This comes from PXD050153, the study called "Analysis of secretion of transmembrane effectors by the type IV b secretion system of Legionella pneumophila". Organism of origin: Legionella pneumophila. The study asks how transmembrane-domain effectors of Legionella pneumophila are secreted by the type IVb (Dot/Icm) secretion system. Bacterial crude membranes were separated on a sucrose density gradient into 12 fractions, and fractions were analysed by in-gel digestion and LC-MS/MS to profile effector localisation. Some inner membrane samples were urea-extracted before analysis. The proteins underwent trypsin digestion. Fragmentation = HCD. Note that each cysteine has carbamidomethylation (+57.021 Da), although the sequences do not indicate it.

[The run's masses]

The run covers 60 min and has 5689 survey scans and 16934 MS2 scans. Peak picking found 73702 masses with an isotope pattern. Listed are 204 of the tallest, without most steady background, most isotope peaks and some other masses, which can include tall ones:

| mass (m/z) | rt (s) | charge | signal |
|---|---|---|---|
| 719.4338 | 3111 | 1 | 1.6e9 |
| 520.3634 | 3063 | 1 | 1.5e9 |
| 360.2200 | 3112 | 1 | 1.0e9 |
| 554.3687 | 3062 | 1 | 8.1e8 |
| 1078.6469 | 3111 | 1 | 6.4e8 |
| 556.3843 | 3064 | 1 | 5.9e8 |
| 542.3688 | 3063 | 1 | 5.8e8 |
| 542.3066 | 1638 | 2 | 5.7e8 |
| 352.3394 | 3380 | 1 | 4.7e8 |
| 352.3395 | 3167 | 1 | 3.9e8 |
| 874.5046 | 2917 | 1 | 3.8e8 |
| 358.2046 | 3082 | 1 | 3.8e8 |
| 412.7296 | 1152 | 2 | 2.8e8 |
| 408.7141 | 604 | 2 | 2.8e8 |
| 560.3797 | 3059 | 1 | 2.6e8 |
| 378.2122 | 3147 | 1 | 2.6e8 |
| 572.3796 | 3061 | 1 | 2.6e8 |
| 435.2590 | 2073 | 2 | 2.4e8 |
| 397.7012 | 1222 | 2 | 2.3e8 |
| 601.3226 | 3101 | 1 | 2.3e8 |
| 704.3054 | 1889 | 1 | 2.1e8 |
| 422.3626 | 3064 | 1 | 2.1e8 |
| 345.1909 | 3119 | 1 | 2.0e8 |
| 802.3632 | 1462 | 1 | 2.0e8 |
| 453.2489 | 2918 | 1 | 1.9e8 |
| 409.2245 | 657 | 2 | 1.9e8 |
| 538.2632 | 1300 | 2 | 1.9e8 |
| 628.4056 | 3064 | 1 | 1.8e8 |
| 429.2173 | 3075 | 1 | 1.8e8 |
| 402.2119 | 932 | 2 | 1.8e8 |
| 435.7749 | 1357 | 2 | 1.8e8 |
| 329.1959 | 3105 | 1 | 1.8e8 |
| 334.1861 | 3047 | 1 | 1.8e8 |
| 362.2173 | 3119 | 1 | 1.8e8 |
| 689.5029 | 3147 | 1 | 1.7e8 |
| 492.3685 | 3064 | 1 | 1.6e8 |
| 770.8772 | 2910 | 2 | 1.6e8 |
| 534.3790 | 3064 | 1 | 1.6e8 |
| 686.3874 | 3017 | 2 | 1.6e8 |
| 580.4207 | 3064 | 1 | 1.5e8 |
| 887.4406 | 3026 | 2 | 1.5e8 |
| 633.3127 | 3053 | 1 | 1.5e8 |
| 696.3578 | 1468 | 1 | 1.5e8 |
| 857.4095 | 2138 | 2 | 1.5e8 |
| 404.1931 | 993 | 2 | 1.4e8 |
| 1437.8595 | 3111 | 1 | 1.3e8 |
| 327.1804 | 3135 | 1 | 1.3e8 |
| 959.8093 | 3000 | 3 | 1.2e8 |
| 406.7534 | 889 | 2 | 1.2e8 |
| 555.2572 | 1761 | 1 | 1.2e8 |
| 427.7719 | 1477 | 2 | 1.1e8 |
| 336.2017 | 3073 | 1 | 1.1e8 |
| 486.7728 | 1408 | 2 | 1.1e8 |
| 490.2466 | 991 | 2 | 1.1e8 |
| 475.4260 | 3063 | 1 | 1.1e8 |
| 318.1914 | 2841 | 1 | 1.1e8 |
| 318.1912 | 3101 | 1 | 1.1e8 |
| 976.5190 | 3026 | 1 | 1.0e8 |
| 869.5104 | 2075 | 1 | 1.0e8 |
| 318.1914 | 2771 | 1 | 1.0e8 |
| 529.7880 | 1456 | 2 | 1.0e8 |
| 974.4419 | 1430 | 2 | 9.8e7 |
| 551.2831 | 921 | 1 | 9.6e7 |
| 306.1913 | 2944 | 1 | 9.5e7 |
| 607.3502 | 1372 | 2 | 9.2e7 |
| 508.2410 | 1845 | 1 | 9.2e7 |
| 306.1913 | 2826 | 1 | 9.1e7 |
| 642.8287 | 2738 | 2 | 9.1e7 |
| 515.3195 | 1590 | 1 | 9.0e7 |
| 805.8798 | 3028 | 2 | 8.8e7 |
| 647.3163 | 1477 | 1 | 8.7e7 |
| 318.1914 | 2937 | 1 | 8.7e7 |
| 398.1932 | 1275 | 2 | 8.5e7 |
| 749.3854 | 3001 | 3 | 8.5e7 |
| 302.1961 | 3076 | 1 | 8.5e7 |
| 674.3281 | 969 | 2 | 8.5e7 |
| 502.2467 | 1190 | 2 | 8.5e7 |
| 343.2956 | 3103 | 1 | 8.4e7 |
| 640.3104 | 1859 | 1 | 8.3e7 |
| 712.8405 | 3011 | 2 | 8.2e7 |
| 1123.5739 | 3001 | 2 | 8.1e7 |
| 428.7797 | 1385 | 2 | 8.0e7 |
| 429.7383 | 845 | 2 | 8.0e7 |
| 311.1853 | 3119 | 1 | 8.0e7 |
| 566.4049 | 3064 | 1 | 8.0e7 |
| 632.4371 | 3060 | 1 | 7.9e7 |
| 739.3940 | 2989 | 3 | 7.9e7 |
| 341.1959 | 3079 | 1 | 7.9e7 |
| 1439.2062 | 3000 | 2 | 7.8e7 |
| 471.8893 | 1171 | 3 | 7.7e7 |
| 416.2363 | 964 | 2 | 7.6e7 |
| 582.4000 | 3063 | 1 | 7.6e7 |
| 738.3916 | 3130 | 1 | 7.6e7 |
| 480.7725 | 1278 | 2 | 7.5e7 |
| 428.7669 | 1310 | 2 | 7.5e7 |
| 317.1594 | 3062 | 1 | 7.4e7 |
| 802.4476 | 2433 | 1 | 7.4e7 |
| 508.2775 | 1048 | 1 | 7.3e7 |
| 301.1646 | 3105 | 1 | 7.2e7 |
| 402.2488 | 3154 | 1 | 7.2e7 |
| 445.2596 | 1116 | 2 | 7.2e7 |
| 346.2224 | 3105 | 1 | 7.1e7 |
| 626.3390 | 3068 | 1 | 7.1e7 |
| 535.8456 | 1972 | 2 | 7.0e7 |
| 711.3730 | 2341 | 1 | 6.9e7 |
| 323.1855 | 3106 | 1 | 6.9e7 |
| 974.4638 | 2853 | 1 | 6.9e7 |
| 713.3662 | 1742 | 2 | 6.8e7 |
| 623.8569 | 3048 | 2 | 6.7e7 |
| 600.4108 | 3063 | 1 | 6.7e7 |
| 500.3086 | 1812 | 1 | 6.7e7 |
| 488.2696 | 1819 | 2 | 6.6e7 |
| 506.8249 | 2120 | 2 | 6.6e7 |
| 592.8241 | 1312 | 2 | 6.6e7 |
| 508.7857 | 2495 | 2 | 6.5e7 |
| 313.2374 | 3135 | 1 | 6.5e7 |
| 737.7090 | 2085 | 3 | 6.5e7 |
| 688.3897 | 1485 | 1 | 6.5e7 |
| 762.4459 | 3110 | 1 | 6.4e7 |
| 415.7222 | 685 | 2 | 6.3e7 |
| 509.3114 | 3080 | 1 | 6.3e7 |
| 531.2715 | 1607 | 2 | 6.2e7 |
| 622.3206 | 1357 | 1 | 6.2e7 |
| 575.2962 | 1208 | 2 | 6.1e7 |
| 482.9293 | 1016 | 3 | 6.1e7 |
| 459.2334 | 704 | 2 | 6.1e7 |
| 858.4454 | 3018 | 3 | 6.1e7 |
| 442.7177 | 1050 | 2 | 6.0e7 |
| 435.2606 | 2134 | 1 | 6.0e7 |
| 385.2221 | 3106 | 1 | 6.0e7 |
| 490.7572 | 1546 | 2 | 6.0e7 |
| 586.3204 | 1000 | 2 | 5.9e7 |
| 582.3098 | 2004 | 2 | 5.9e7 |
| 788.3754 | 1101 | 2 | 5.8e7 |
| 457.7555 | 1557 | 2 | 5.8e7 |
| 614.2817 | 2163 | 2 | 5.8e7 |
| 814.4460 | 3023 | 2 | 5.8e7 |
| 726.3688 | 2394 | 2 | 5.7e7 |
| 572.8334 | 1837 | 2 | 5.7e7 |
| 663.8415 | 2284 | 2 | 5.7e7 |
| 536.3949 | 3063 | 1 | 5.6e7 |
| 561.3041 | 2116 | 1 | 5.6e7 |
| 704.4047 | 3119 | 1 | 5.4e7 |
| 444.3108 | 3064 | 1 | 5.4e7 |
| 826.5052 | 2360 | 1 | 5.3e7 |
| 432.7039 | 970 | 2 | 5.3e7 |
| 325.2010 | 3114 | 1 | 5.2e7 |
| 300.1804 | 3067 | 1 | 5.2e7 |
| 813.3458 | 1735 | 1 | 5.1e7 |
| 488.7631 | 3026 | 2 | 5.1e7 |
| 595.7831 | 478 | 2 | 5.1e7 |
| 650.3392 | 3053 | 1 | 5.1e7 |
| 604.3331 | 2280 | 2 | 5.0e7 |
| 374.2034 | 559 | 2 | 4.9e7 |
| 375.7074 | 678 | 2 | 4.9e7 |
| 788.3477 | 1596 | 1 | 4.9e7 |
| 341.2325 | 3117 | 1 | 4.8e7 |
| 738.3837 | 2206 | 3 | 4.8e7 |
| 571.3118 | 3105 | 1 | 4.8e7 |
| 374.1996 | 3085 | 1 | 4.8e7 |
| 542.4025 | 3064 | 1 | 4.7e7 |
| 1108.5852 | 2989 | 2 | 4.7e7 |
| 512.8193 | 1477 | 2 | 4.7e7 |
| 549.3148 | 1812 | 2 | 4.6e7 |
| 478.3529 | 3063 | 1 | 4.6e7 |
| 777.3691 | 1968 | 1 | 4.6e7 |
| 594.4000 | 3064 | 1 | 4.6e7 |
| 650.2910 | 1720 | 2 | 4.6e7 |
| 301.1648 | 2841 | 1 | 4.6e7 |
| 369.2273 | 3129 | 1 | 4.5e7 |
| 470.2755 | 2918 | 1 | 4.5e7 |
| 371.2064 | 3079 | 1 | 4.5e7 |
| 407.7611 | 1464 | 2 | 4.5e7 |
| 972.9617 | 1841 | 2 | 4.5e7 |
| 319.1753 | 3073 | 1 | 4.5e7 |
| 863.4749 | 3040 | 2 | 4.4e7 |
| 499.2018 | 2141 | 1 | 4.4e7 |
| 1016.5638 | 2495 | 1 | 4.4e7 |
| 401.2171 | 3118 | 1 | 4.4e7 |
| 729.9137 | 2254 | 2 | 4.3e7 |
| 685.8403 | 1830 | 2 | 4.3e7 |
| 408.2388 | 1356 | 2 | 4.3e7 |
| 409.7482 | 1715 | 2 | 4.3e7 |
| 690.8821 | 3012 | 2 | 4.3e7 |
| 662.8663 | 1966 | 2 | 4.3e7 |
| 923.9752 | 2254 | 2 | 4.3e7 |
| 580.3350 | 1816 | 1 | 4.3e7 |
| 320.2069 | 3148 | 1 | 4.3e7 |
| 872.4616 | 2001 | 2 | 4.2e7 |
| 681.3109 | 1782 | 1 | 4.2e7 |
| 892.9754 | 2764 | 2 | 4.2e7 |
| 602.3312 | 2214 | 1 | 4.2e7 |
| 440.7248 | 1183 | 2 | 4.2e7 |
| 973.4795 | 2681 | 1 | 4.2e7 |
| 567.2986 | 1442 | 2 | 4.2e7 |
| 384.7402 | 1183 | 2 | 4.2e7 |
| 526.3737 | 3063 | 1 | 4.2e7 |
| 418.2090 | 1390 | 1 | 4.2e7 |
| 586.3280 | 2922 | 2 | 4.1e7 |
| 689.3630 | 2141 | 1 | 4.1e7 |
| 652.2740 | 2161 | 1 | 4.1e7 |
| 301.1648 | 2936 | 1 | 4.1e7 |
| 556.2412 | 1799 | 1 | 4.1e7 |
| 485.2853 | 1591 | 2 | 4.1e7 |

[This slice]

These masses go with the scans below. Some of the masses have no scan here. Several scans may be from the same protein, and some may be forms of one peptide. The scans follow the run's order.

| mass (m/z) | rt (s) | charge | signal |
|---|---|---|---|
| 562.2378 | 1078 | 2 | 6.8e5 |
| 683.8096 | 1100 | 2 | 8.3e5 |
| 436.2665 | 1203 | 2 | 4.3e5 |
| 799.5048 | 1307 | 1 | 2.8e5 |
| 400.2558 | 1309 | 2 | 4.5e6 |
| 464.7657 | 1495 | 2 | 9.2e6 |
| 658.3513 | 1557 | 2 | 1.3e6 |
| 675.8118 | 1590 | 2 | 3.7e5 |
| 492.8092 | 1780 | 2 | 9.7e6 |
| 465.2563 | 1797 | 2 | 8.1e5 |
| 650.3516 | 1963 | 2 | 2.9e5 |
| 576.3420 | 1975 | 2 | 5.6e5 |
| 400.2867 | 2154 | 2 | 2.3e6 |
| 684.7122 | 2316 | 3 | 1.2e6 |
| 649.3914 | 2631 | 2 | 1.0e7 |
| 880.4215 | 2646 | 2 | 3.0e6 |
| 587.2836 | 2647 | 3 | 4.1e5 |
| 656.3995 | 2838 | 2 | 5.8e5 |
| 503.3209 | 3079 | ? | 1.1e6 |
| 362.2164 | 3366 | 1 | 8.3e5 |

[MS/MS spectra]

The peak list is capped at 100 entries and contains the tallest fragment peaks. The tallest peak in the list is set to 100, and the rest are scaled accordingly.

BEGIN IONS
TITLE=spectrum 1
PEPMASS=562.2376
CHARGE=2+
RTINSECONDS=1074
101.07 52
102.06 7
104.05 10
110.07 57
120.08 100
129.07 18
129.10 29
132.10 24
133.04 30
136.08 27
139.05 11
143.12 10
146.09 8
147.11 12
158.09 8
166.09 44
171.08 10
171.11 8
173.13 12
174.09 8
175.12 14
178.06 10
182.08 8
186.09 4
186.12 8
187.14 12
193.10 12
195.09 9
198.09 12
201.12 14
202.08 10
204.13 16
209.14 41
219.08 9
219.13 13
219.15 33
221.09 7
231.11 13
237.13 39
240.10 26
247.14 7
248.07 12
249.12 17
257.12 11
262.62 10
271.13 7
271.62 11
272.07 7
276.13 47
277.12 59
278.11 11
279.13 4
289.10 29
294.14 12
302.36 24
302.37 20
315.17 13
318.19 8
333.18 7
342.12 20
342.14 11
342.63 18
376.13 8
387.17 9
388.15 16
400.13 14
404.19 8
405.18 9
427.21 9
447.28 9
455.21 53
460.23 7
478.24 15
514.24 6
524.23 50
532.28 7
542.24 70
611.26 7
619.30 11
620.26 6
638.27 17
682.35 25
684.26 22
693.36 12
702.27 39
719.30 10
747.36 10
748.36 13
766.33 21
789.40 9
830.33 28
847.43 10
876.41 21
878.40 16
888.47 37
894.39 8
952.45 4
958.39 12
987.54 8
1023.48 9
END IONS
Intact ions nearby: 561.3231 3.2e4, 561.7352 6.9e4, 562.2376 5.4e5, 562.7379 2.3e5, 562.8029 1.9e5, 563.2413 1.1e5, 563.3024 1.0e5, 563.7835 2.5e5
Peptide: HGM(+15.99)LSCQQF 99%
Protein: Phosphate acyltransferase (plsX, Q5ZVP8)
Annotated peaks: 101.07 -> Imm-Q | 104.05 -> Imm-M | 110.07 -> Imm-H | 120.08 -> Imm-F | 133.04 -> Imm-C(cam) | 166.09 -> y1 | 195.09 -> b2 | 262.62 -> b5-H2O++ | 271.62 -> b5++ | 276.13 -> y2-H2O | 277.12 -> y2-NH3 | 294.14 -> y2 | 342.12 -> b3 | 342.63 -> b6-H2O++ | 376.13 -> int. SCQ | 404.19 -> y3-H2O | 405.18 -> y3-NH3 | 427.21 -> a4 | 455.21 -> b4 | 478.24 -> b5-CH4SO | 514.24 -> a5 | 524.23 -> b5-H2O | 542.24 -> b5 | 638.27 -> b6-CH4SO | 684.26 -> b6-H2O | 702.27 -> b6 | 766.33 -> b7-CH4SO | 830.33 -> b7 | 894.39 -> b8-CH4SO | 958.39 -> b8

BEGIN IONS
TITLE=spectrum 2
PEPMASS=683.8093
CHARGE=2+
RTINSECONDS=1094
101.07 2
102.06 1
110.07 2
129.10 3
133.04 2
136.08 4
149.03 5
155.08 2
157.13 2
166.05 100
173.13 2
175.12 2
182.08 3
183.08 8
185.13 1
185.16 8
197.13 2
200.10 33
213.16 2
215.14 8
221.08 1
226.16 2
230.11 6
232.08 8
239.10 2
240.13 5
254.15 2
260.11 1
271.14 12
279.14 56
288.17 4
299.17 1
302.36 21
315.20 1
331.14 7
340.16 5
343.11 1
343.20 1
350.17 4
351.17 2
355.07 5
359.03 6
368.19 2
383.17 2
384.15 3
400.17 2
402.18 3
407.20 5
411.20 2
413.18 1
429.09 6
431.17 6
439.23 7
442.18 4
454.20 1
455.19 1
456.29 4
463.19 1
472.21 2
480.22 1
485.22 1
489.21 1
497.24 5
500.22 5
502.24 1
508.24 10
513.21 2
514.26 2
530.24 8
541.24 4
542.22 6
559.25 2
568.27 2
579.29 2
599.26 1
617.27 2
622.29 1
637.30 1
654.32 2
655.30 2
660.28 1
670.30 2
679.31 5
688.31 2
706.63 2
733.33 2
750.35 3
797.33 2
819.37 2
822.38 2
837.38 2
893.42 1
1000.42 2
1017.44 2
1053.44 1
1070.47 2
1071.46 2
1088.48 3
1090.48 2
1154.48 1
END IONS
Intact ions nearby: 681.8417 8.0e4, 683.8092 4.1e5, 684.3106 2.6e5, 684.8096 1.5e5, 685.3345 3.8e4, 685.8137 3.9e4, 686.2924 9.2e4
Peptide: AQACVSAGNTGALM(+15.99) 99%
Protein: Phosphate acyltransferase (plsX, Q5ZVP8)
Annotated peaks: 101.07 -> Imm-Q | 102.06 -> y1-CH4SO | 133.04 -> Imm-C(cam) | 157.13 -> int. AL-CO | 166.05 -> y1 | 183.08 -> b2-NH3 | 185.13 -> int. AL | 200.10 -> b2 | 215.14 -> y2-CH4SO | 230.11 -> int. TGA | 232.08 -> int. AC | 260.11 -> int. CV | 271.14 -> b3 | 279.14 -> y2 | 331.14 -> int. ACV | 343.20 -> y4-CH4SO | 350.17 -> y3 | 407.20 -> y4 | 431.17 -> b4 | 502.24 -> a5 | 508.24 -> y5 | 513.21 -> b5-NH3 | 530.24 -> b5 | 599.26 -> b6-H2O | 617.27 -> b6 | 622.29 -> y6 | 670.30 -> b7-H2O | 679.31 -> y7 | 688.31 -> b7 | 750.35 -> y8 | 819.37 -> y9-H2O | 837.38 -> y9 | 1000.42 -> b11-NH3 | 1017.44 -> b11 | 1070.47 -> b12-H2O | 1071.46 -> b12-NH3 | 1088.48 -> b12

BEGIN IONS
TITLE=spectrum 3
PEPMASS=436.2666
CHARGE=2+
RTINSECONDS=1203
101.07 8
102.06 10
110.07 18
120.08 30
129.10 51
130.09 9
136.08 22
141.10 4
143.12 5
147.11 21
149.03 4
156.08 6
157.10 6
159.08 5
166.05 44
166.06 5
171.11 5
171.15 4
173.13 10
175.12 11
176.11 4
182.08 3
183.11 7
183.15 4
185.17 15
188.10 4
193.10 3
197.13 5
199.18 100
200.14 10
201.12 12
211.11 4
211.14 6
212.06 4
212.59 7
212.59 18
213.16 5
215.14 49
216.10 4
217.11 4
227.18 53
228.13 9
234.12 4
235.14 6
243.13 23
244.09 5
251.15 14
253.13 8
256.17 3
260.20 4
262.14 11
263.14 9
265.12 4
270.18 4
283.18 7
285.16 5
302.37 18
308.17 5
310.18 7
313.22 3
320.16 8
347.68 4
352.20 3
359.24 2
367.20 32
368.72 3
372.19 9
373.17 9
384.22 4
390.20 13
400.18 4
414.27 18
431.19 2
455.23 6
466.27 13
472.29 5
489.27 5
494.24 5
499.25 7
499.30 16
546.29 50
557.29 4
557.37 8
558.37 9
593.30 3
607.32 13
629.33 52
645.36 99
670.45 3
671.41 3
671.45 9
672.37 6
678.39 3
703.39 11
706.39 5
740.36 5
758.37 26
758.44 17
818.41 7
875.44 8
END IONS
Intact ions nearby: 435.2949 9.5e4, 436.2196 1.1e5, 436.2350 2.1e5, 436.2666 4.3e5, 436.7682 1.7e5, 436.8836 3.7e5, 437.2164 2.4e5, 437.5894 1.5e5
Peptide: LLVGVQDK 99%
Protein: Phosphate acyltransferase (plsX, Q5ZVP8)
Annotated peaks: 101.07 -> Imm-Q | 129.10 -> y1-H2O | 130.09 -> y1-NH3 | 147.11 -> y1 | 199.18 -> a2 | 227.18 -> b2 | 256.17 -> int. VGV | 262.14 -> y2 | 270.18 -> int. LVG | 285.16 -> int. GVQ | 372.19 -> y3-H2O | 373.17 -> y3-NH3 | 384.22 -> int. VGVQ | 390.20 -> y3 | 400.18 -> int. GVQD | 489.27 -> y4 | 546.29 -> y5 | 645.36 -> y6 | 758.44 -> y7

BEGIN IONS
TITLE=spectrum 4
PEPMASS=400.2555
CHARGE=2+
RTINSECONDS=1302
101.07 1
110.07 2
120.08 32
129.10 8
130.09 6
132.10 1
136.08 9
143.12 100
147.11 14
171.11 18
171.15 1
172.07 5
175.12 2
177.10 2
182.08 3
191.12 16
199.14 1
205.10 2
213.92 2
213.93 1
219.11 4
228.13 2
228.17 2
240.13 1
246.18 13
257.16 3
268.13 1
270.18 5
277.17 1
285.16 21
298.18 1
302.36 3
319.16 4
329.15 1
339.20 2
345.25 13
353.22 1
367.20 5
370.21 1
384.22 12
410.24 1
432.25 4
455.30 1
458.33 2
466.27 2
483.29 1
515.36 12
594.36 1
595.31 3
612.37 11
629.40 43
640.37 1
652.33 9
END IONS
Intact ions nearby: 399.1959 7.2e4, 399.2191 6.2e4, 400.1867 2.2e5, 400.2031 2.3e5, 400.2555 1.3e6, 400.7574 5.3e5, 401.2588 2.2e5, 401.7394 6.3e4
Peptide: GLNGIVVK 99%
Protein: Phosphate acyltransferase (plsX, Q5ZVP8)
Annotated peaks: 129.10 -> y1-H2O | 130.09 -> y1-NH3 | 143.12 -> a2 | 147.11 -> y1 | 171.11 -> b2 | 171.15 -> int. VV-CO | 172.07 -> int. NG | 199.14 -> int. VV | 228.13 -> int. LN | 228.17 -> y2-H2O | 246.18 -> y2 | 257.16 -> a3 | 268.13 -> b3-NH3 | 270.18 -> int. GIV | 285.16 -> b3 | 345.25 -> y3 | 384.22 -> int. NGIV | 458.33 -> y4 | 515.36 -> y5 | 612.37 -> y6-NH3 | 629.40 -> y6

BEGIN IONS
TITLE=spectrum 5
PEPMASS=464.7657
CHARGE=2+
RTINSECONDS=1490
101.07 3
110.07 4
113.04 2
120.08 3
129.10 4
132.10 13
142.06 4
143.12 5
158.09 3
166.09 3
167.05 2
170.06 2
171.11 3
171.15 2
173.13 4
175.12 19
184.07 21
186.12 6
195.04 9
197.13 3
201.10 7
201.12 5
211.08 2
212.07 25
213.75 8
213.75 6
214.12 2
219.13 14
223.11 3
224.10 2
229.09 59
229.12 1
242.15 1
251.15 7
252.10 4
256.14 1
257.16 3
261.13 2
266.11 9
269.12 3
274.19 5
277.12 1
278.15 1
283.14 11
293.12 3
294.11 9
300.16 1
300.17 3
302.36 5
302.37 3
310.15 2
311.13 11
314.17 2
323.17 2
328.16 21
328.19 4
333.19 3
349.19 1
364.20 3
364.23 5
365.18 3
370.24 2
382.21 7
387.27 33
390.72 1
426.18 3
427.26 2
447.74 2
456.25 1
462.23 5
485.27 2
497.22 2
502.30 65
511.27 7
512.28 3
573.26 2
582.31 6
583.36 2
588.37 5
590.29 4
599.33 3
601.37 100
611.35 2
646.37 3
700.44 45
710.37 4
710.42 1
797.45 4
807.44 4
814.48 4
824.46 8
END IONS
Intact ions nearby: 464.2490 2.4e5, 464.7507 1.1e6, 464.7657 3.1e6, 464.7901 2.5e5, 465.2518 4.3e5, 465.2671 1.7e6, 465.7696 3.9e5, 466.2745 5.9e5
Peptide: NNVVDLVR 99%
Protein: Phosphate acyltransferase (plsX, Q5ZVP8)
Annotated peaks: 158.09 -> y1-NH3 | 175.12 -> y1 | 186.12 -> int. NV-CO | 201.10 -> a2 | 201.12 -> int. DL-CO | 211.08 -> b2-H2O | 212.07 -> b2-NH3 | 214.12 -> int. NV | 229.09 -> b2 | 229.12 -> int. DL | 257.16 -> y2-NH3 | 274.19 -> y2 | 300.17 -> a3 | 310.15 -> b3-H2O | 311.13 -> b3-NH3 | 314.17 -> int. VVD | 328.16 -> b3 | 328.19 -> int. VDL | 370.24 -> y3-NH3 | 387.27 -> y3 | 427.26 -> int. VVDL | 456.25 -> parent-NH3++ | 485.27 -> y4-NH3 | 502.30 -> y4 | 583.36 -> y5-H2O | 601.37 -> y5 | 700.44 -> y6 | 797.45 -> y7-NH3 | 814.48 -> y7

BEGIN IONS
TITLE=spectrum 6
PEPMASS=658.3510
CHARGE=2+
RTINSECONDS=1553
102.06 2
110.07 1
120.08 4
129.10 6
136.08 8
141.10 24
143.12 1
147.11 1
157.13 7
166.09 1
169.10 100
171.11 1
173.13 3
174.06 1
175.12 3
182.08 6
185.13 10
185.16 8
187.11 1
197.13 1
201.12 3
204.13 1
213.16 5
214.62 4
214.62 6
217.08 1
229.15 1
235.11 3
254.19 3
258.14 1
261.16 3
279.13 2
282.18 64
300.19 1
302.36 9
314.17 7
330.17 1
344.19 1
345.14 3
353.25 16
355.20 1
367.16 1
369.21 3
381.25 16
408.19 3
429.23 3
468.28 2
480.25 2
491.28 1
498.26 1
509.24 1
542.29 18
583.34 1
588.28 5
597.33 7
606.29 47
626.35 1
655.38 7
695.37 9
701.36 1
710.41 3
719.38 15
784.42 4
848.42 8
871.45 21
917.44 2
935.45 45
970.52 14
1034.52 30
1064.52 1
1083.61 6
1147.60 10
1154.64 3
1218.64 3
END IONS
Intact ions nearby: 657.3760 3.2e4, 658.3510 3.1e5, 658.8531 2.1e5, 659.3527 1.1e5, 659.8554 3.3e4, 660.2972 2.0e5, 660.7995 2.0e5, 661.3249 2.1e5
Peptide: PAIVSELPTM(+15.99)GGK 99%
Protein: Phosphate acyltransferase (plsX, Q5ZVP8)
Annotated peaks: 102.06 -> Imm-E | 129.10 -> y1-H2O | 141.10 -> a2 | 147.11 -> y1 | 157.13 -> int. AI-CO | 169.10 -> b2 | 185.13 -> int. AI | 185.16 -> int. IV-CO | 187.11 -> y2-NH3 | 204.13 -> y2 | 213.16 -> int. IV | 217.08 -> int. SE | 254.19 -> a3 | 261.16 -> y3 | 282.18 -> b3 | 300.19 -> int. IVS | 330.17 -> int. SEL | 344.19 -> y4-CH4SO | 353.25 -> a4 | 381.25 -> b4 | 408.19 -> y4 | 429.23 -> int. IVSE | 468.28 -> b5 | 509.24 -> y5 | 542.29 -> y6-CH4SO | 588.28 -> y6-H2O | 597.33 -> b6 | 606.29 -> y6 | 626.35 -> parent-CH4SO++ | 655.38 -> y7-CH4SO | 701.36 -> y7-H2O | 710.41 -> b7 | 719.38 -> y7 | 784.42 -> y8-CH4SO | 848.42 -> y8 | 871.45 -> y9-CH4SO | 917.44 -> y9-H2O | 935.45 -> y9 | 970.52 -> y10-CH4SO | 1034.52 -> y10 | 1083.61 -> y11-CH4SO | 1147.60 -> y11 | 1154.64 -> y12-CH4SO | 1218.64 -> y12

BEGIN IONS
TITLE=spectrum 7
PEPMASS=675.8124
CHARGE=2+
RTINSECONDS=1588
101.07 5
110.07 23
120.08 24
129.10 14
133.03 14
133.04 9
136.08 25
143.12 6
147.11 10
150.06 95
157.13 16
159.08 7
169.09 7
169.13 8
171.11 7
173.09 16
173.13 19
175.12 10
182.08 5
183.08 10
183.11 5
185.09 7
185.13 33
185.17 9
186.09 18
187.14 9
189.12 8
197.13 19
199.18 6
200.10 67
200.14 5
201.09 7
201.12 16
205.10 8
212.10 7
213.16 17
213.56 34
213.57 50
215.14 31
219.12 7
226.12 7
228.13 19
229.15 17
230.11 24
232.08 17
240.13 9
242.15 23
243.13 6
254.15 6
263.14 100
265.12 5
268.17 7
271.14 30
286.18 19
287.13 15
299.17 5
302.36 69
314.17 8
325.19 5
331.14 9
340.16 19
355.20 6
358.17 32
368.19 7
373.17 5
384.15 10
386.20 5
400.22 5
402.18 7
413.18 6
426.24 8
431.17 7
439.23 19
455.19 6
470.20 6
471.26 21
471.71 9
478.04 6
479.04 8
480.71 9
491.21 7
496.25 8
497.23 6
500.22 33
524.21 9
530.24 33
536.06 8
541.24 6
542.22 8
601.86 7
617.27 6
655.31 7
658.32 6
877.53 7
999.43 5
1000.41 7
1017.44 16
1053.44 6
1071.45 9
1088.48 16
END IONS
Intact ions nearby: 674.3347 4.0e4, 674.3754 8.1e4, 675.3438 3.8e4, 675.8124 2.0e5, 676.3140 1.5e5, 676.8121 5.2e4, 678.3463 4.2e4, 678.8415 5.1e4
Compared with scan 2, the neutral mass is about 15.99 Da lighter. Recurring here: scan 2's b2, b3, b4, b5, b6, b11 and b12. Shifted by that mass: scan 2's y1 to 150.06, y2 to 263.14.
Peptide: AQACVSAGNTGALM 99%
Protein: Phosphate acyltransferase (plsX, Q5ZVP8)
Annotated peaks: 101.07 -> Imm-Q | 133.04 -> Imm-C(cam) | 150.06 -> y1 | 183.08 -> b2-NH3 | 200.10 -> b2 | 212.10 -> int. TGA-H2O | 230.11 -> int. TGA | 242.15 -> int. GAL | 263.14 -> y2 | 271.14 -> b3 | 331.14 -> int. ACV | 431.17 -> b4 | 530.24 -> b5 | 617.27 -> b6 | 999.43 -> b11-H2O | 1000.41 -> b11-NH3 | 1017.44 -> b11 | 1071.45 -> b12-NH3 | 1088.48 -> b12

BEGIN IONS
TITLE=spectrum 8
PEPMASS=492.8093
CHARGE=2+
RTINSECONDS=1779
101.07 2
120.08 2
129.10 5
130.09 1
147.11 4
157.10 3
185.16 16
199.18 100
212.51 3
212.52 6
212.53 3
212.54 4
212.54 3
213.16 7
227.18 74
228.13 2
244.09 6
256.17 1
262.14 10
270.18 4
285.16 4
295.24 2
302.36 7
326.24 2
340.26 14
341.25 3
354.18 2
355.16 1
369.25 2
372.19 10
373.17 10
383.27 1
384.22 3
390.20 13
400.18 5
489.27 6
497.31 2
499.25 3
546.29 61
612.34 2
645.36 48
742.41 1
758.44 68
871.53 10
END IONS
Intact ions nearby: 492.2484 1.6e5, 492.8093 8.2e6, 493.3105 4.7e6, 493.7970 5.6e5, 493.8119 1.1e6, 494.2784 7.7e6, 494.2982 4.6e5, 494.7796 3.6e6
Compared with scan 3, the neutral mass is about 113.09 Da heavier. The peaks in common include scan 3's b2, y1, y2, y3, y4, y5, y6 and y7.
Peptide: LLLVGVQDK 99%
Protein: Phosphate acyltransferase (plsX, Q5ZVP8)
Annotated peaks: 101.07 -> Imm-Q | 129.10 -> y1-H2O | 130.09 -> y1-NH3 | 147.11 -> y1 | 157.10 -> int. VG | 185.16 -> int. LV-CO | 199.18 -> a2 | 213.16 -> int. LV | 227.18 -> b2 | 228.13 -> int. VQ | 244.09 -> int. QD | 256.17 -> int. VGV | 262.14 -> y2 | 270.18 -> int. LVG | 285.16 -> int. GVQ | 326.24 -> int. LLV | 340.26 -> b3 | 369.25 -> int. LVGV | 372.19 -> y3-H2O | 373.17 -> y3-NH3 | 383.27 -> int. LLVG | 384.22 -> int. VGVQ | 390.20 -> y3 | 400.18 -> int. GVQD | 489.27 -> y4 | 546.29 -> y5 | 645.36 -> y6 | 758.44 -> y7 | 871.53 -> y8

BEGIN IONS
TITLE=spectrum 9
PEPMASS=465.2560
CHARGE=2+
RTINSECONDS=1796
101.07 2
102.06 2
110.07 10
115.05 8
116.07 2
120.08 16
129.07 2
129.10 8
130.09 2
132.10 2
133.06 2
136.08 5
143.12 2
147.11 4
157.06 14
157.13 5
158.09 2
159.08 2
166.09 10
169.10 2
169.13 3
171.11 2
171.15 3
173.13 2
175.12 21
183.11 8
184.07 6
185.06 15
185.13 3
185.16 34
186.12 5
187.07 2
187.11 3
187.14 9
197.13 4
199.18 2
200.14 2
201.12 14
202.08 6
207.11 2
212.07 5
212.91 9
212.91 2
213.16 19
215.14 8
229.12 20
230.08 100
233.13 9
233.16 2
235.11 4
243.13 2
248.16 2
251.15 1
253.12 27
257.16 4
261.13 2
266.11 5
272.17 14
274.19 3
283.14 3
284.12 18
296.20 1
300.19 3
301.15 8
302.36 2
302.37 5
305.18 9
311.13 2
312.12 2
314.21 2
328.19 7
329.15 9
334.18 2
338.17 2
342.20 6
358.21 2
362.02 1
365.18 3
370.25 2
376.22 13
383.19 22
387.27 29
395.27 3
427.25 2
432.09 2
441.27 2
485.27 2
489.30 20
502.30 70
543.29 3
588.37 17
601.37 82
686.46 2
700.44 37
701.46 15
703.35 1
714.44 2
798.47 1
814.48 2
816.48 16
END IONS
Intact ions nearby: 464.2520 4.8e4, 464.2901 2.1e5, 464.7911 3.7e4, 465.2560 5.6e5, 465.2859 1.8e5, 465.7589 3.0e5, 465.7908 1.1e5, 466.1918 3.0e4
Against scan 5, this peptide measures about 0.98 Da heavier. The peaks in common include scan 5's y1, y2, y3, y4, y5, y6 and y7. Moved by the same mass: scan 5's b2 to 230.08, b3 to 329.15.
Peptide: N(+0.98)NVVDLVR 70%; or NN(+0.98)VVDLVR 30%
Protein: Phosphate acyltransferase (plsX, Q5ZVP8)
Annotated peaks (first sequence): 158.09 -> y1-NH3 | 175.12 -> y1 | 185.16 -> int. LV-CO | 201.12 -> int. DL-CO | 202.08 -> a2 | 212.07 -> b2-H2O | 213.16 -> int. LV | 229.12 -> int. DL | 230.08 -> b2 | 257.16 -> y2-NH3 | 274.19 -> y2 | 301.15 -> a3 | 311.13 -> b3-H2O | 312.12 -> b3-NH3 | 328.19 -> int. VDL | 329.15 -> b3 | 370.25 -> y3-NH3 | 387.27 -> y3 | 427.25 -> int. VVDL | 485.27 -> y4-NH3 | 502.30 -> y4 | 601.37 -> y5 | 700.44 -> y6 | 814.48 -> y7

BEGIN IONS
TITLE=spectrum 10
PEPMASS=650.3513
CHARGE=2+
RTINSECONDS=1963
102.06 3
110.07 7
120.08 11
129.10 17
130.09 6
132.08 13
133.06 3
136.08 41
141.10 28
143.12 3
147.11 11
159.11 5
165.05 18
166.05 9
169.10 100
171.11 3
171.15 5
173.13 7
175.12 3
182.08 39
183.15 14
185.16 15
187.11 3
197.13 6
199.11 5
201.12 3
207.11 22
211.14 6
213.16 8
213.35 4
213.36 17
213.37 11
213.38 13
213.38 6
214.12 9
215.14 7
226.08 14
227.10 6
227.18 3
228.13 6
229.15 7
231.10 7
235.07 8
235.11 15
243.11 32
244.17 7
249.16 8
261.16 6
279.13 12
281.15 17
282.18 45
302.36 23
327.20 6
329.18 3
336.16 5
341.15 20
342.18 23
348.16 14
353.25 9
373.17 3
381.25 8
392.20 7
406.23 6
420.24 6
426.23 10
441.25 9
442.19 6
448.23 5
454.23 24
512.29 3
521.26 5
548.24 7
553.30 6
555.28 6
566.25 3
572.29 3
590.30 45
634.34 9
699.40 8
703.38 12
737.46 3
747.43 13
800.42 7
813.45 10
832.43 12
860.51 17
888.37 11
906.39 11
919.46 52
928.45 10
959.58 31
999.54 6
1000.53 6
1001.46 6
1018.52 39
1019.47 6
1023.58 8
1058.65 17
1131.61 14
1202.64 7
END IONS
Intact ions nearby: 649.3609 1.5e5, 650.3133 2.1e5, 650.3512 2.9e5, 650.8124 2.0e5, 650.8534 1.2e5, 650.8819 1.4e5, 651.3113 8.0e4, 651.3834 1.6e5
Against scan 6, this peptide measures about 16.00 Da lighter. Recurring here: that scan's b2, b3, b4, y1 and y3. Moved by the same mass: that scan's y4 to 392.20, y6 to 590.30, y7 to 703.38, y8 to 832.43, y9 to 919.46.
Peptide: PAIVSELPTMGGK 99%
Protein: Phosphate acyltransferase (plsX, Q5ZVP8)
Annotated peaks: 102.06 -> Imm-E | 129.10 -> y1-H2O | 130.09 -> y1-NH3 | 141.10 -> a2 | 147.11 -> y1 | 169.10 -> b2 | 187.11 -> y2-NH3 | 261.16 -> y3 | 282.18 -> b3 | 353.25 -> a4 | 381.25 -> b4 | 392.20 -> y4 | 572.29 -> y6-H2O | 590.30 -> y6 | 703.38 -> y7 | 832.43 -> y8 | 919.46 -> y9 | 1018.52 -> y10 | 1131.61 -> y11 | 1202.64 -> y12

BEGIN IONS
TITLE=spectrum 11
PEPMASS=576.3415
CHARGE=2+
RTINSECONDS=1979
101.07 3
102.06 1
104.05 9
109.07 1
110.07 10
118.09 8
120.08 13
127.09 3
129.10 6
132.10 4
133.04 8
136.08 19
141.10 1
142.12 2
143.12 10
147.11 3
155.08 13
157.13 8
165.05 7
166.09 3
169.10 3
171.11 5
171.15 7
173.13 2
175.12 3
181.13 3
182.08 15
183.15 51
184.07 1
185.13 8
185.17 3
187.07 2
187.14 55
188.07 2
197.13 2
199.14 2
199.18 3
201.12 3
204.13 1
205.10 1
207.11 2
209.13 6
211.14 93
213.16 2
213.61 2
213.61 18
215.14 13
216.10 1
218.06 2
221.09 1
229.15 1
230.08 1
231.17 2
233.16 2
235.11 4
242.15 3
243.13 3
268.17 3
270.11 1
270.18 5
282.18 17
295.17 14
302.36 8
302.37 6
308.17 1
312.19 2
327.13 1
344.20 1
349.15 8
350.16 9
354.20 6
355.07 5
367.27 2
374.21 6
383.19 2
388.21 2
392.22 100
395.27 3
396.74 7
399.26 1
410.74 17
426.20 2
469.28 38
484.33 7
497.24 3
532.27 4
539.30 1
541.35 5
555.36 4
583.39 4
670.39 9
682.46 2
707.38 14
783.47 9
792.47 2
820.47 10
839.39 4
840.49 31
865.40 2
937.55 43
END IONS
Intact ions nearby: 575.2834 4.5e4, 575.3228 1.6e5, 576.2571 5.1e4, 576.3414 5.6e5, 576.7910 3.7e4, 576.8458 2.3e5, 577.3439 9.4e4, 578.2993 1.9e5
Peptide: TLPGIDRPAIV 99%
Protein: Phosphate acyltransferase (plsX, Q5ZVP8)
Annotated peaks: 118.09 -> y1 | 187.14 -> a2 | 197.13 -> b2-H2O | 213.16 -> y2-H2O | 215.14 -> b2 | 231.17 -> y2 | 268.17 -> int. LPG | 282.18 -> int. PAI | 312.19 -> b3 | 383.19 -> int. PGID | 399.26 -> y4 | 469.28 -> y9++ | 539.30 -> int. PGIDR | 555.36 -> y5 | 670.39 -> y6 | 783.47 -> y7 | 840.49 -> y8 | 937.55 -> y9

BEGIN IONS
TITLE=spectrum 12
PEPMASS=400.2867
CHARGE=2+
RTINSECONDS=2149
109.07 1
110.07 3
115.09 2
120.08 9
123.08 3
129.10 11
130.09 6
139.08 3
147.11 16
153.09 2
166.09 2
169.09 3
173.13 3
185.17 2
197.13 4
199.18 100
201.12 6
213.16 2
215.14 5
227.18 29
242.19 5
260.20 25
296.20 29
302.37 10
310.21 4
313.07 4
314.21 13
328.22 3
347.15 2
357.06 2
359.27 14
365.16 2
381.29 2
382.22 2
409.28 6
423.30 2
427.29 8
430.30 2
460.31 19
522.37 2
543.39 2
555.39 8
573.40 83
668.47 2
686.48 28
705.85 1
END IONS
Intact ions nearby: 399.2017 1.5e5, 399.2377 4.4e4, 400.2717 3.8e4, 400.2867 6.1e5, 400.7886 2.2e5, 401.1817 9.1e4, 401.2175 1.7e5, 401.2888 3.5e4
Peptide: LLLTVLK 99%
Protein: Phosphate acyltransferase (plsX, Q5ZVP8)
Annotated peaks: 129.10 -> y1-H2O | 130.09 -> y1-NH3 | 147.11 -> y1 | 173.13 -> int. TV-CO | 185.17 -> int. VL-CO | 197.13 -> int. LT-H2O | 199.18 -> a2 | 201.12 -> int. TV | 213.16 -> int. VL | 215.14 -> int. LT | 227.18 -> b2 | 242.19 -> y2-H2O | 260.20 -> y2 | 296.20 -> int. LTV-H2O | 310.21 -> int. LLT-H2O | 314.21 -> int. LTV | 328.22 -> int. LLT | 359.27 -> y3 | 423.30 -> b4-H2O | 427.29 -> int. LLTV | 460.31 -> y4 | 522.37 -> b5-H2O | 555.39 -> y5-H2O | 573.40 -> y5 | 668.47 -> y6-H2O | 686.48 -> y6

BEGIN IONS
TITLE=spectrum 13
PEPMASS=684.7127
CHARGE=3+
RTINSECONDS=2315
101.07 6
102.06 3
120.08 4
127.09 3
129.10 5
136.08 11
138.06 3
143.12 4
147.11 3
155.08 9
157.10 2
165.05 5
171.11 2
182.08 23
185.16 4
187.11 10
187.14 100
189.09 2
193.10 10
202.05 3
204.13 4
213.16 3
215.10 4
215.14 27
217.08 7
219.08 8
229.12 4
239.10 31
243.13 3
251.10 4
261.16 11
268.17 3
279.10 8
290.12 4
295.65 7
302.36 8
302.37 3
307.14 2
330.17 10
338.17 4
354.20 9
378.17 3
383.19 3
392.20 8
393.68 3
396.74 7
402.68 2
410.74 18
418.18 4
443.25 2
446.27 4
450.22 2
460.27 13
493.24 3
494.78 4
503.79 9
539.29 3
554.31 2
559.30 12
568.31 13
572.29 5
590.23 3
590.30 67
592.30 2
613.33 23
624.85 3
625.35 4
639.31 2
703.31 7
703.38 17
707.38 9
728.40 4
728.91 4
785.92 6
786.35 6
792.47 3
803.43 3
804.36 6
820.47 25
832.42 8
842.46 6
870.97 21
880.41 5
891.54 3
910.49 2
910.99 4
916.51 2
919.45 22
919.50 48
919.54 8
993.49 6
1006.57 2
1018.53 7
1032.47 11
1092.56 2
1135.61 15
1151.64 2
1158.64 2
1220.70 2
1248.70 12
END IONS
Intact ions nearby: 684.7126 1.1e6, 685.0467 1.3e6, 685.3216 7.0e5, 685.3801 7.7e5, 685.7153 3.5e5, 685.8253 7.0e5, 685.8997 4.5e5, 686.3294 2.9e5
Compared with scan 10, the neutral mass is about 752.43 Da heavier. Recurring here: scan 10's y1, y3, y4, y6, y7, y8, y9 and y10.
Peptide: TLPGIDRPAIVSELPTMGGK 99%
Protein: Phosphate acyltransferase (plsX, Q5ZVP8)
Annotated peaks: 102.06 -> Imm-E | 127.09 -> int. PG-CO | 129.10 -> y1-H2O | 143.12 -> int. GI-CO | 147.11 -> y1 | 155.08 -> int. PG | 171.11 -> int. GI | 185.16 -> int. IV-CO | 187.11 -> y2-NH3 | 187.14 -> a2 | 189.09 -> int. SE-CO | 204.13 -> y2 | 213.16 -> int. IV | 215.14 -> b2 | 217.08 -> int. SE | 229.12 -> int. ID | 243.13 -> int. EL | 261.16 -> y3 | 268.17 -> int. LPG | 290.12 -> int. TMG | 295.65 -> y6++ | 330.17 -> int. SEL | 383.19 -> int. PGID | 392.20 -> y4 | 493.24 -> y5 | 539.29 -> int. PGIDR | 572.29 -> y6-H2O | 590.30 -> y6 | 613.33 -> y18+++ | 703.38 -> y7 | 728.40 -> y14++ | 728.91 -> y14++ isotope | 785.92 -> y15++ | 832.42 -> y8 | 842.46 -> y16++ | 870.97 -> y17++ | 910.49 -> y18-H2O++ | 910.99 -> y18-NH3++ | 919.45 -> y9 | 919.50 -> y18++ | 1018.53 -> y10 | 1220.70 -> b12

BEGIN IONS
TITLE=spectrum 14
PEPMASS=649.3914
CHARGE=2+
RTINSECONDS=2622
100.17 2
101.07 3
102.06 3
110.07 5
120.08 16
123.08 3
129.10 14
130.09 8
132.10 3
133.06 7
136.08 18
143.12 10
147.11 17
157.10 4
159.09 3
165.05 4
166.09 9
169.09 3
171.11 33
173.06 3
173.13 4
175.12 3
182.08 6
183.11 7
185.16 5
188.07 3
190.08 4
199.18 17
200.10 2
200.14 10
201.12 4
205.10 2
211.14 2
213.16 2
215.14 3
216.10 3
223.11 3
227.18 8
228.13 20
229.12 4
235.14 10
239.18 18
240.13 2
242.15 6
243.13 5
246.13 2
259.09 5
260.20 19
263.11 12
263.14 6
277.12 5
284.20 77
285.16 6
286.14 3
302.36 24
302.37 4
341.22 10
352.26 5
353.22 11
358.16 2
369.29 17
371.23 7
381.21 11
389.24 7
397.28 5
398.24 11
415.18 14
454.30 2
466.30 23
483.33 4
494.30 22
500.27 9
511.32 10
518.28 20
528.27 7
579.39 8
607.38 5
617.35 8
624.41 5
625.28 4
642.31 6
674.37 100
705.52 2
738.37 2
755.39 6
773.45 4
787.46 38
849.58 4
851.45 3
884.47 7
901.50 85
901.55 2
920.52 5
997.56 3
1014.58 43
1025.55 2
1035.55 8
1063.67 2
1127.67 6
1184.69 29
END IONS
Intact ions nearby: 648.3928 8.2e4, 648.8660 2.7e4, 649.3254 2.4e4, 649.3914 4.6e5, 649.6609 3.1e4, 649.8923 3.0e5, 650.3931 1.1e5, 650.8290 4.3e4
Peptide: IGLLNIGVEEIK 99%
Protein: Phosphate acyltransferase (plsX, Q5ZVP8)
Annotated peaks: 102.06 -> Imm-E | 129.10 -> y1-H2O | 130.09 -> y1-NH3 | 143.12 -> a2 | 147.11 -> y1 | 157.10 -> int. GV | 171.11 -> b2 | 199.18 -> int. LL-CO | 200.14 -> int. LN-CO | 201.12 -> int. VE-CO | 215.14 -> int. EI-CO | 227.18 -> int. LL | 228.13 -> int. LN | 229.12 -> int. VE | 243.13 -> int. EI | 259.09 -> int. EE | 260.20 -> y2 | 284.20 -> b3 | 285.16 -> int. NIG | 286.14 -> int. GVE | 341.22 -> int. LLN | 358.16 -> int. VEE | 369.29 -> a4 | 371.23 -> y3-H2O | 389.24 -> y3 | 397.28 -> b4 | 398.24 -> int. GLLN | 415.18 -> int. GVEE | 454.30 -> int. LLNI | 483.33 -> a5 | 494.30 -> b5-NH3 | 500.27 -> y4-H2O | 511.32 -> b5 | 518.28 -> y4 | 607.38 -> b6-NH3 | 617.35 -> y5 | 624.41 -> b6 | 674.37 -> y6 | 787.46 -> y7 | 884.47 -> y8-NH3 | 901.50 -> y8 | 997.56 -> y9-NH3 | 1014.58 -> y9 | 1127.67 -> y10 | 1184.69 -> y11

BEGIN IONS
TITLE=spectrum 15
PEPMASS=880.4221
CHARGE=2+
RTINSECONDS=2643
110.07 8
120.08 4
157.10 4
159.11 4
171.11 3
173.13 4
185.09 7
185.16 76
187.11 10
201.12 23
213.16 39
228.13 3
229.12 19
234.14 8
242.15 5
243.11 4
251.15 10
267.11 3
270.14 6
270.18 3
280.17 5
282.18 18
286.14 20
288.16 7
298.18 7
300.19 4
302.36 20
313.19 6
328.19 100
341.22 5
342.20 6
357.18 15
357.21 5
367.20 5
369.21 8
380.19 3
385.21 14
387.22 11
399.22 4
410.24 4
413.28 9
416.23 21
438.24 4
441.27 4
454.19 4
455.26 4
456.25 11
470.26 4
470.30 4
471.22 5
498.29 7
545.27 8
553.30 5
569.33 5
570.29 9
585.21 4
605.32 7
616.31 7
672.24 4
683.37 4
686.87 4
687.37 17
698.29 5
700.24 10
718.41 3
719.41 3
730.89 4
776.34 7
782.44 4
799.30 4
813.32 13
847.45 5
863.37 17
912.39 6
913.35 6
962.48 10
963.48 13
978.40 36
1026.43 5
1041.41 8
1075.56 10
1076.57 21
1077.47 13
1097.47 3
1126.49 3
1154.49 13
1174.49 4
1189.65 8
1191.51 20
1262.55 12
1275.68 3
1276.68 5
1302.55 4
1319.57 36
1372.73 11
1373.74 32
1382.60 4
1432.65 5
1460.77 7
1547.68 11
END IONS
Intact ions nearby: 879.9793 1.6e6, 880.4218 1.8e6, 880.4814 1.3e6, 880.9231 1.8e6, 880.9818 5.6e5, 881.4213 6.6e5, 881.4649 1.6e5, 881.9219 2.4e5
Peptide: VIDLGANVDSCAEHLF 99%
Protein: Phosphate acyltransferase (plsX, Q5ZVP8)
Annotated peaks: 110.07 -> Imm-H | 120.08 -> Imm-F | 171.11 -> int. LG | 185.16 -> a2 | 201.12 -> int. ID-CO | 213.16 -> b2 | 229.12 -> int. ID | 242.15 -> int. LGA | 243.11 -> int. GAN | 251.15 -> int. HL | 267.11 -> int. EH | 286.14 -> int. DLG | 300.19 -> a3 | 328.19 -> b3 | 342.20 -> int. IDL | 357.18 -> int. DLGA | 380.19 -> int. EHL | 399.22 -> int. IDLG | 413.28 -> a4 | 416.23 -> y3 | 441.27 -> b4 | 470.30 -> a5 | 498.29 -> b5 | 545.27 -> y4 | 569.33 -> b6 | 616.31 -> y5 | 683.37 -> b7 | 776.34 -> y6 | 782.44 -> b8 | 863.37 -> y7 | 978.40 -> y8 | 1077.47 -> y9 | 1174.49 -> y10-NH3 | 1191.51 -> y10 | 1262.55 -> y11 | 1302.55 -> y12-NH3 | 1319.57 -> y12 | 1432.65 -> y13 | 1547.68 -> y14

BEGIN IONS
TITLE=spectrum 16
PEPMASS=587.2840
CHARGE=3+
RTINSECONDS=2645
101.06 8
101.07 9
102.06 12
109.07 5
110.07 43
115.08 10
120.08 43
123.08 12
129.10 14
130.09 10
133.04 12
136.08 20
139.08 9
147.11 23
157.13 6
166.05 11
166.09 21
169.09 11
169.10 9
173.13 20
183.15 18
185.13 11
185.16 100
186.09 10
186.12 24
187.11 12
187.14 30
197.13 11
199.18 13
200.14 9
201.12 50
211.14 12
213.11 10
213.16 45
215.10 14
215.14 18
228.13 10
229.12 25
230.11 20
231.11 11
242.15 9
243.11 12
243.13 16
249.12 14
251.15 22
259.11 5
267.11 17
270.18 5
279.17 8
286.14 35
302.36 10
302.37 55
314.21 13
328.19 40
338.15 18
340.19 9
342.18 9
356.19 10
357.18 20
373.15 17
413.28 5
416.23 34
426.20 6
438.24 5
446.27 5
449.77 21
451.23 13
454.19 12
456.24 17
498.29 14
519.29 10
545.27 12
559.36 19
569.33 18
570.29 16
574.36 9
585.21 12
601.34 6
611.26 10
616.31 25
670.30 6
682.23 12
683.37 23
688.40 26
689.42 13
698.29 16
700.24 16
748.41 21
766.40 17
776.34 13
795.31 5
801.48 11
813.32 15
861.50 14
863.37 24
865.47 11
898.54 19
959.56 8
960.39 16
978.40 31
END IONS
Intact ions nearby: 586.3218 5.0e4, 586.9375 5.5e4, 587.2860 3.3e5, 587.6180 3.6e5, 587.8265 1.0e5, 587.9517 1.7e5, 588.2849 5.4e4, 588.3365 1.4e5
The same neutral mass as scan 15, in a different charge state and at about the same time. Recurring here: that scan's b6, b7, y3, y4, y5, y6, y7 and y8.
Peptide: VIDLGANVDSCAEHLF 99%
Protein: Phosphate acyltransferase (plsX, Q5ZVP8)
Annotated peaks: 102.06 -> Imm-E | 110.07 -> Imm-H | 120.08 -> Imm-F | 133.04 -> Imm-C(cam) | 166.09 -> y1 | 185.16 -> a2 | 213.16 -> b2 | 242.15 -> int. LGA | 243.11 -> int. GAN | 279.17 -> y2 | 286.14 -> int. DLG | 328.19 -> b3 | 338.15 -> int. AEH | 342.18 -> int. GANV | 356.19 -> int. LGAN | 357.18 -> int. DLGA | 416.23 -> y3 | 451.23 -> int. AEHL | 498.29 -> b5 | 545.27 -> y4 | 569.33 -> b6 | 616.31 -> y5 | 683.37 -> b7 | 776.34 -> y6 | 863.37 -> y7 | 960.39 -> y8-H2O | 978.40 -> y8

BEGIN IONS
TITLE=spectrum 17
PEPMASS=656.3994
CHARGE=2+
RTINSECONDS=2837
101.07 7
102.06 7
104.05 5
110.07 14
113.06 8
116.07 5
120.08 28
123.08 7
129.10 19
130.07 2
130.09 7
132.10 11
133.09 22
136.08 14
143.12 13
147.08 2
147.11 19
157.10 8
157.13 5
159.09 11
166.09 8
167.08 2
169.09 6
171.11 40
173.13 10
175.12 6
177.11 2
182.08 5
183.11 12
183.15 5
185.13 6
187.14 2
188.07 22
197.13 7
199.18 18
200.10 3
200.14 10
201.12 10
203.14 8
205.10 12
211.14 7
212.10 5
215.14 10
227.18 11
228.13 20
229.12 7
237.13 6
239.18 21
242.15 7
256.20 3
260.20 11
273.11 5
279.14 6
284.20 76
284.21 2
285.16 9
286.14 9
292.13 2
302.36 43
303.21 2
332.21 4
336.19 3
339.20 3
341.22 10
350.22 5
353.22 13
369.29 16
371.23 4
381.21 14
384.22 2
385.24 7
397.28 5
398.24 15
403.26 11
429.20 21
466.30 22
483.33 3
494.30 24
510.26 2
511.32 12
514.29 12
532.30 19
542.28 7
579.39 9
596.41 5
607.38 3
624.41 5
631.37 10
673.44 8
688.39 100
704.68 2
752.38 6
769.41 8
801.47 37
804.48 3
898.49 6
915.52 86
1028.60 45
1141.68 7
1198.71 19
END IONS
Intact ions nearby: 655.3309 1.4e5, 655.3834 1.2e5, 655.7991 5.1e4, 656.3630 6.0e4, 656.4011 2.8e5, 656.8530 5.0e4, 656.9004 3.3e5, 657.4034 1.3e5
Relative to scan 14, this peptide measures about 14.02 Da heavier. Recurring here: that scan's b2, b3, b4, b5, b6, y1 and y2. Moved by the same mass: scan 14's y3 to 403.26, y4 to 532.30, y5 to 631.37, y6 to 688.39, y7 to 801.47.
Peptide: IGLLNIGVEE(+14.02)IK 85%
Protein: Phosphate acyltransferase (plsX, Q5ZVP8)
Annotated peaks: 102.06 -> Imm-E | 129.10 -> y1-H2O | 130.09 -> y1-NH3 | 143.12 -> a2 | 147.11 -> y1 | 157.10 -> int. GV | 171.11 -> b2 | 199.18 -> int. LL-CO | 200.14 -> int. LN-CO | 201.12 -> int. VE-CO | 227.18 -> int. LL | 228.13 -> int. LN | 229.12 -> int. VE | 256.20 -> a3 | 260.20 -> y2 | 273.11 -> int. EE(+14.02) | 284.20 -> b3 | 285.16 -> int. NIG | 286.14 -> int. GVE | 341.22 -> int. LLN | 369.29 -> a4 | 384.22 -> int. NIGV | 385.24 -> y3-H2O | 397.28 -> b4 | 398.24 -> int. GLLN | 403.26 -> y3 | 429.20 -> int. GVEE(+14.02) | 483.33 -> a5 | 494.30 -> b5-NH3 | 511.32 -> b5 | 514.29 -> y4-H2O | 532.30 -> y4 | 596.41 -> a6 | 607.38 -> b6-NH3 | 624.41 -> b6 | 631.37 -> y5 | 688.39 -> y6 | 801.47 -> y7 | 898.49 -> y8-NH3 | 915.52 -> y8 | 1028.60 -> y9 | 1141.68 -> y10 | 1198.71 -> y11

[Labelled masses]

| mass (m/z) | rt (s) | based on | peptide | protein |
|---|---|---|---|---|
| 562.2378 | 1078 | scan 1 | HGM(+15.99)LSCQQF | plsX |
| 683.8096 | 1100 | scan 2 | AQACVSAGNTGALM(+15.99) | plsX |
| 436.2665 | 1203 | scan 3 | LLVGVQDK | plsX |
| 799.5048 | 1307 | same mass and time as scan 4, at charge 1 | GLNGIVVK | plsX |
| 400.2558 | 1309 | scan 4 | GLNGIVVK | plsX |
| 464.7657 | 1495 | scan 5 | NNVVDLVR | plsX |
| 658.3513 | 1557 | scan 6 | PAIVSELPTM(+15.99)GGK | plsX |
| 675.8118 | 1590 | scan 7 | AQACVSAGNTGALM | plsX |
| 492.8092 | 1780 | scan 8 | LLLVGVQDK | plsX |
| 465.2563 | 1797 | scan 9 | N(+0.98)NVVDLVR (site uncertain) | plsX |
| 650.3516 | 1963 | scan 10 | PAIVSELPTMGGK | plsX |
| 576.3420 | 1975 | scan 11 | TLPGIDRPAIV | plsX |
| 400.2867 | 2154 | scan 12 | LLLTVLK | plsX |
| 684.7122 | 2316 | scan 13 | TLPGIDRPAIVSELPTMGGK | plsX |
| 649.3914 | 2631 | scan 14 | IGLLNIGVEEIK | plsX |
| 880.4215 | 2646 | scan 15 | VIDLGANVDSCAEHLF | plsX |
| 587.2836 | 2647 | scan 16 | VIDLGANVDSCAEHLF | plsX |
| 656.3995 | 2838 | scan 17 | IGLLNIGVEE(+14.02)IK | plsX |
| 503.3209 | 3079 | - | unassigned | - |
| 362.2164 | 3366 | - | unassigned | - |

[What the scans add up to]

- Scans 1, 2, 3, 4, 5, 6, 7, 8, 9, 10, 11, 12, 13, 14, 15, 16 and 17: 12 peptides of Phosphate acyltransferase (plsX, Q5ZVP8). These scans cover residues 36-44, 52-60, 99-112, 121-140, 143-158, 179-190, 247-253, 292-299 and 322-329 of its 342 residues.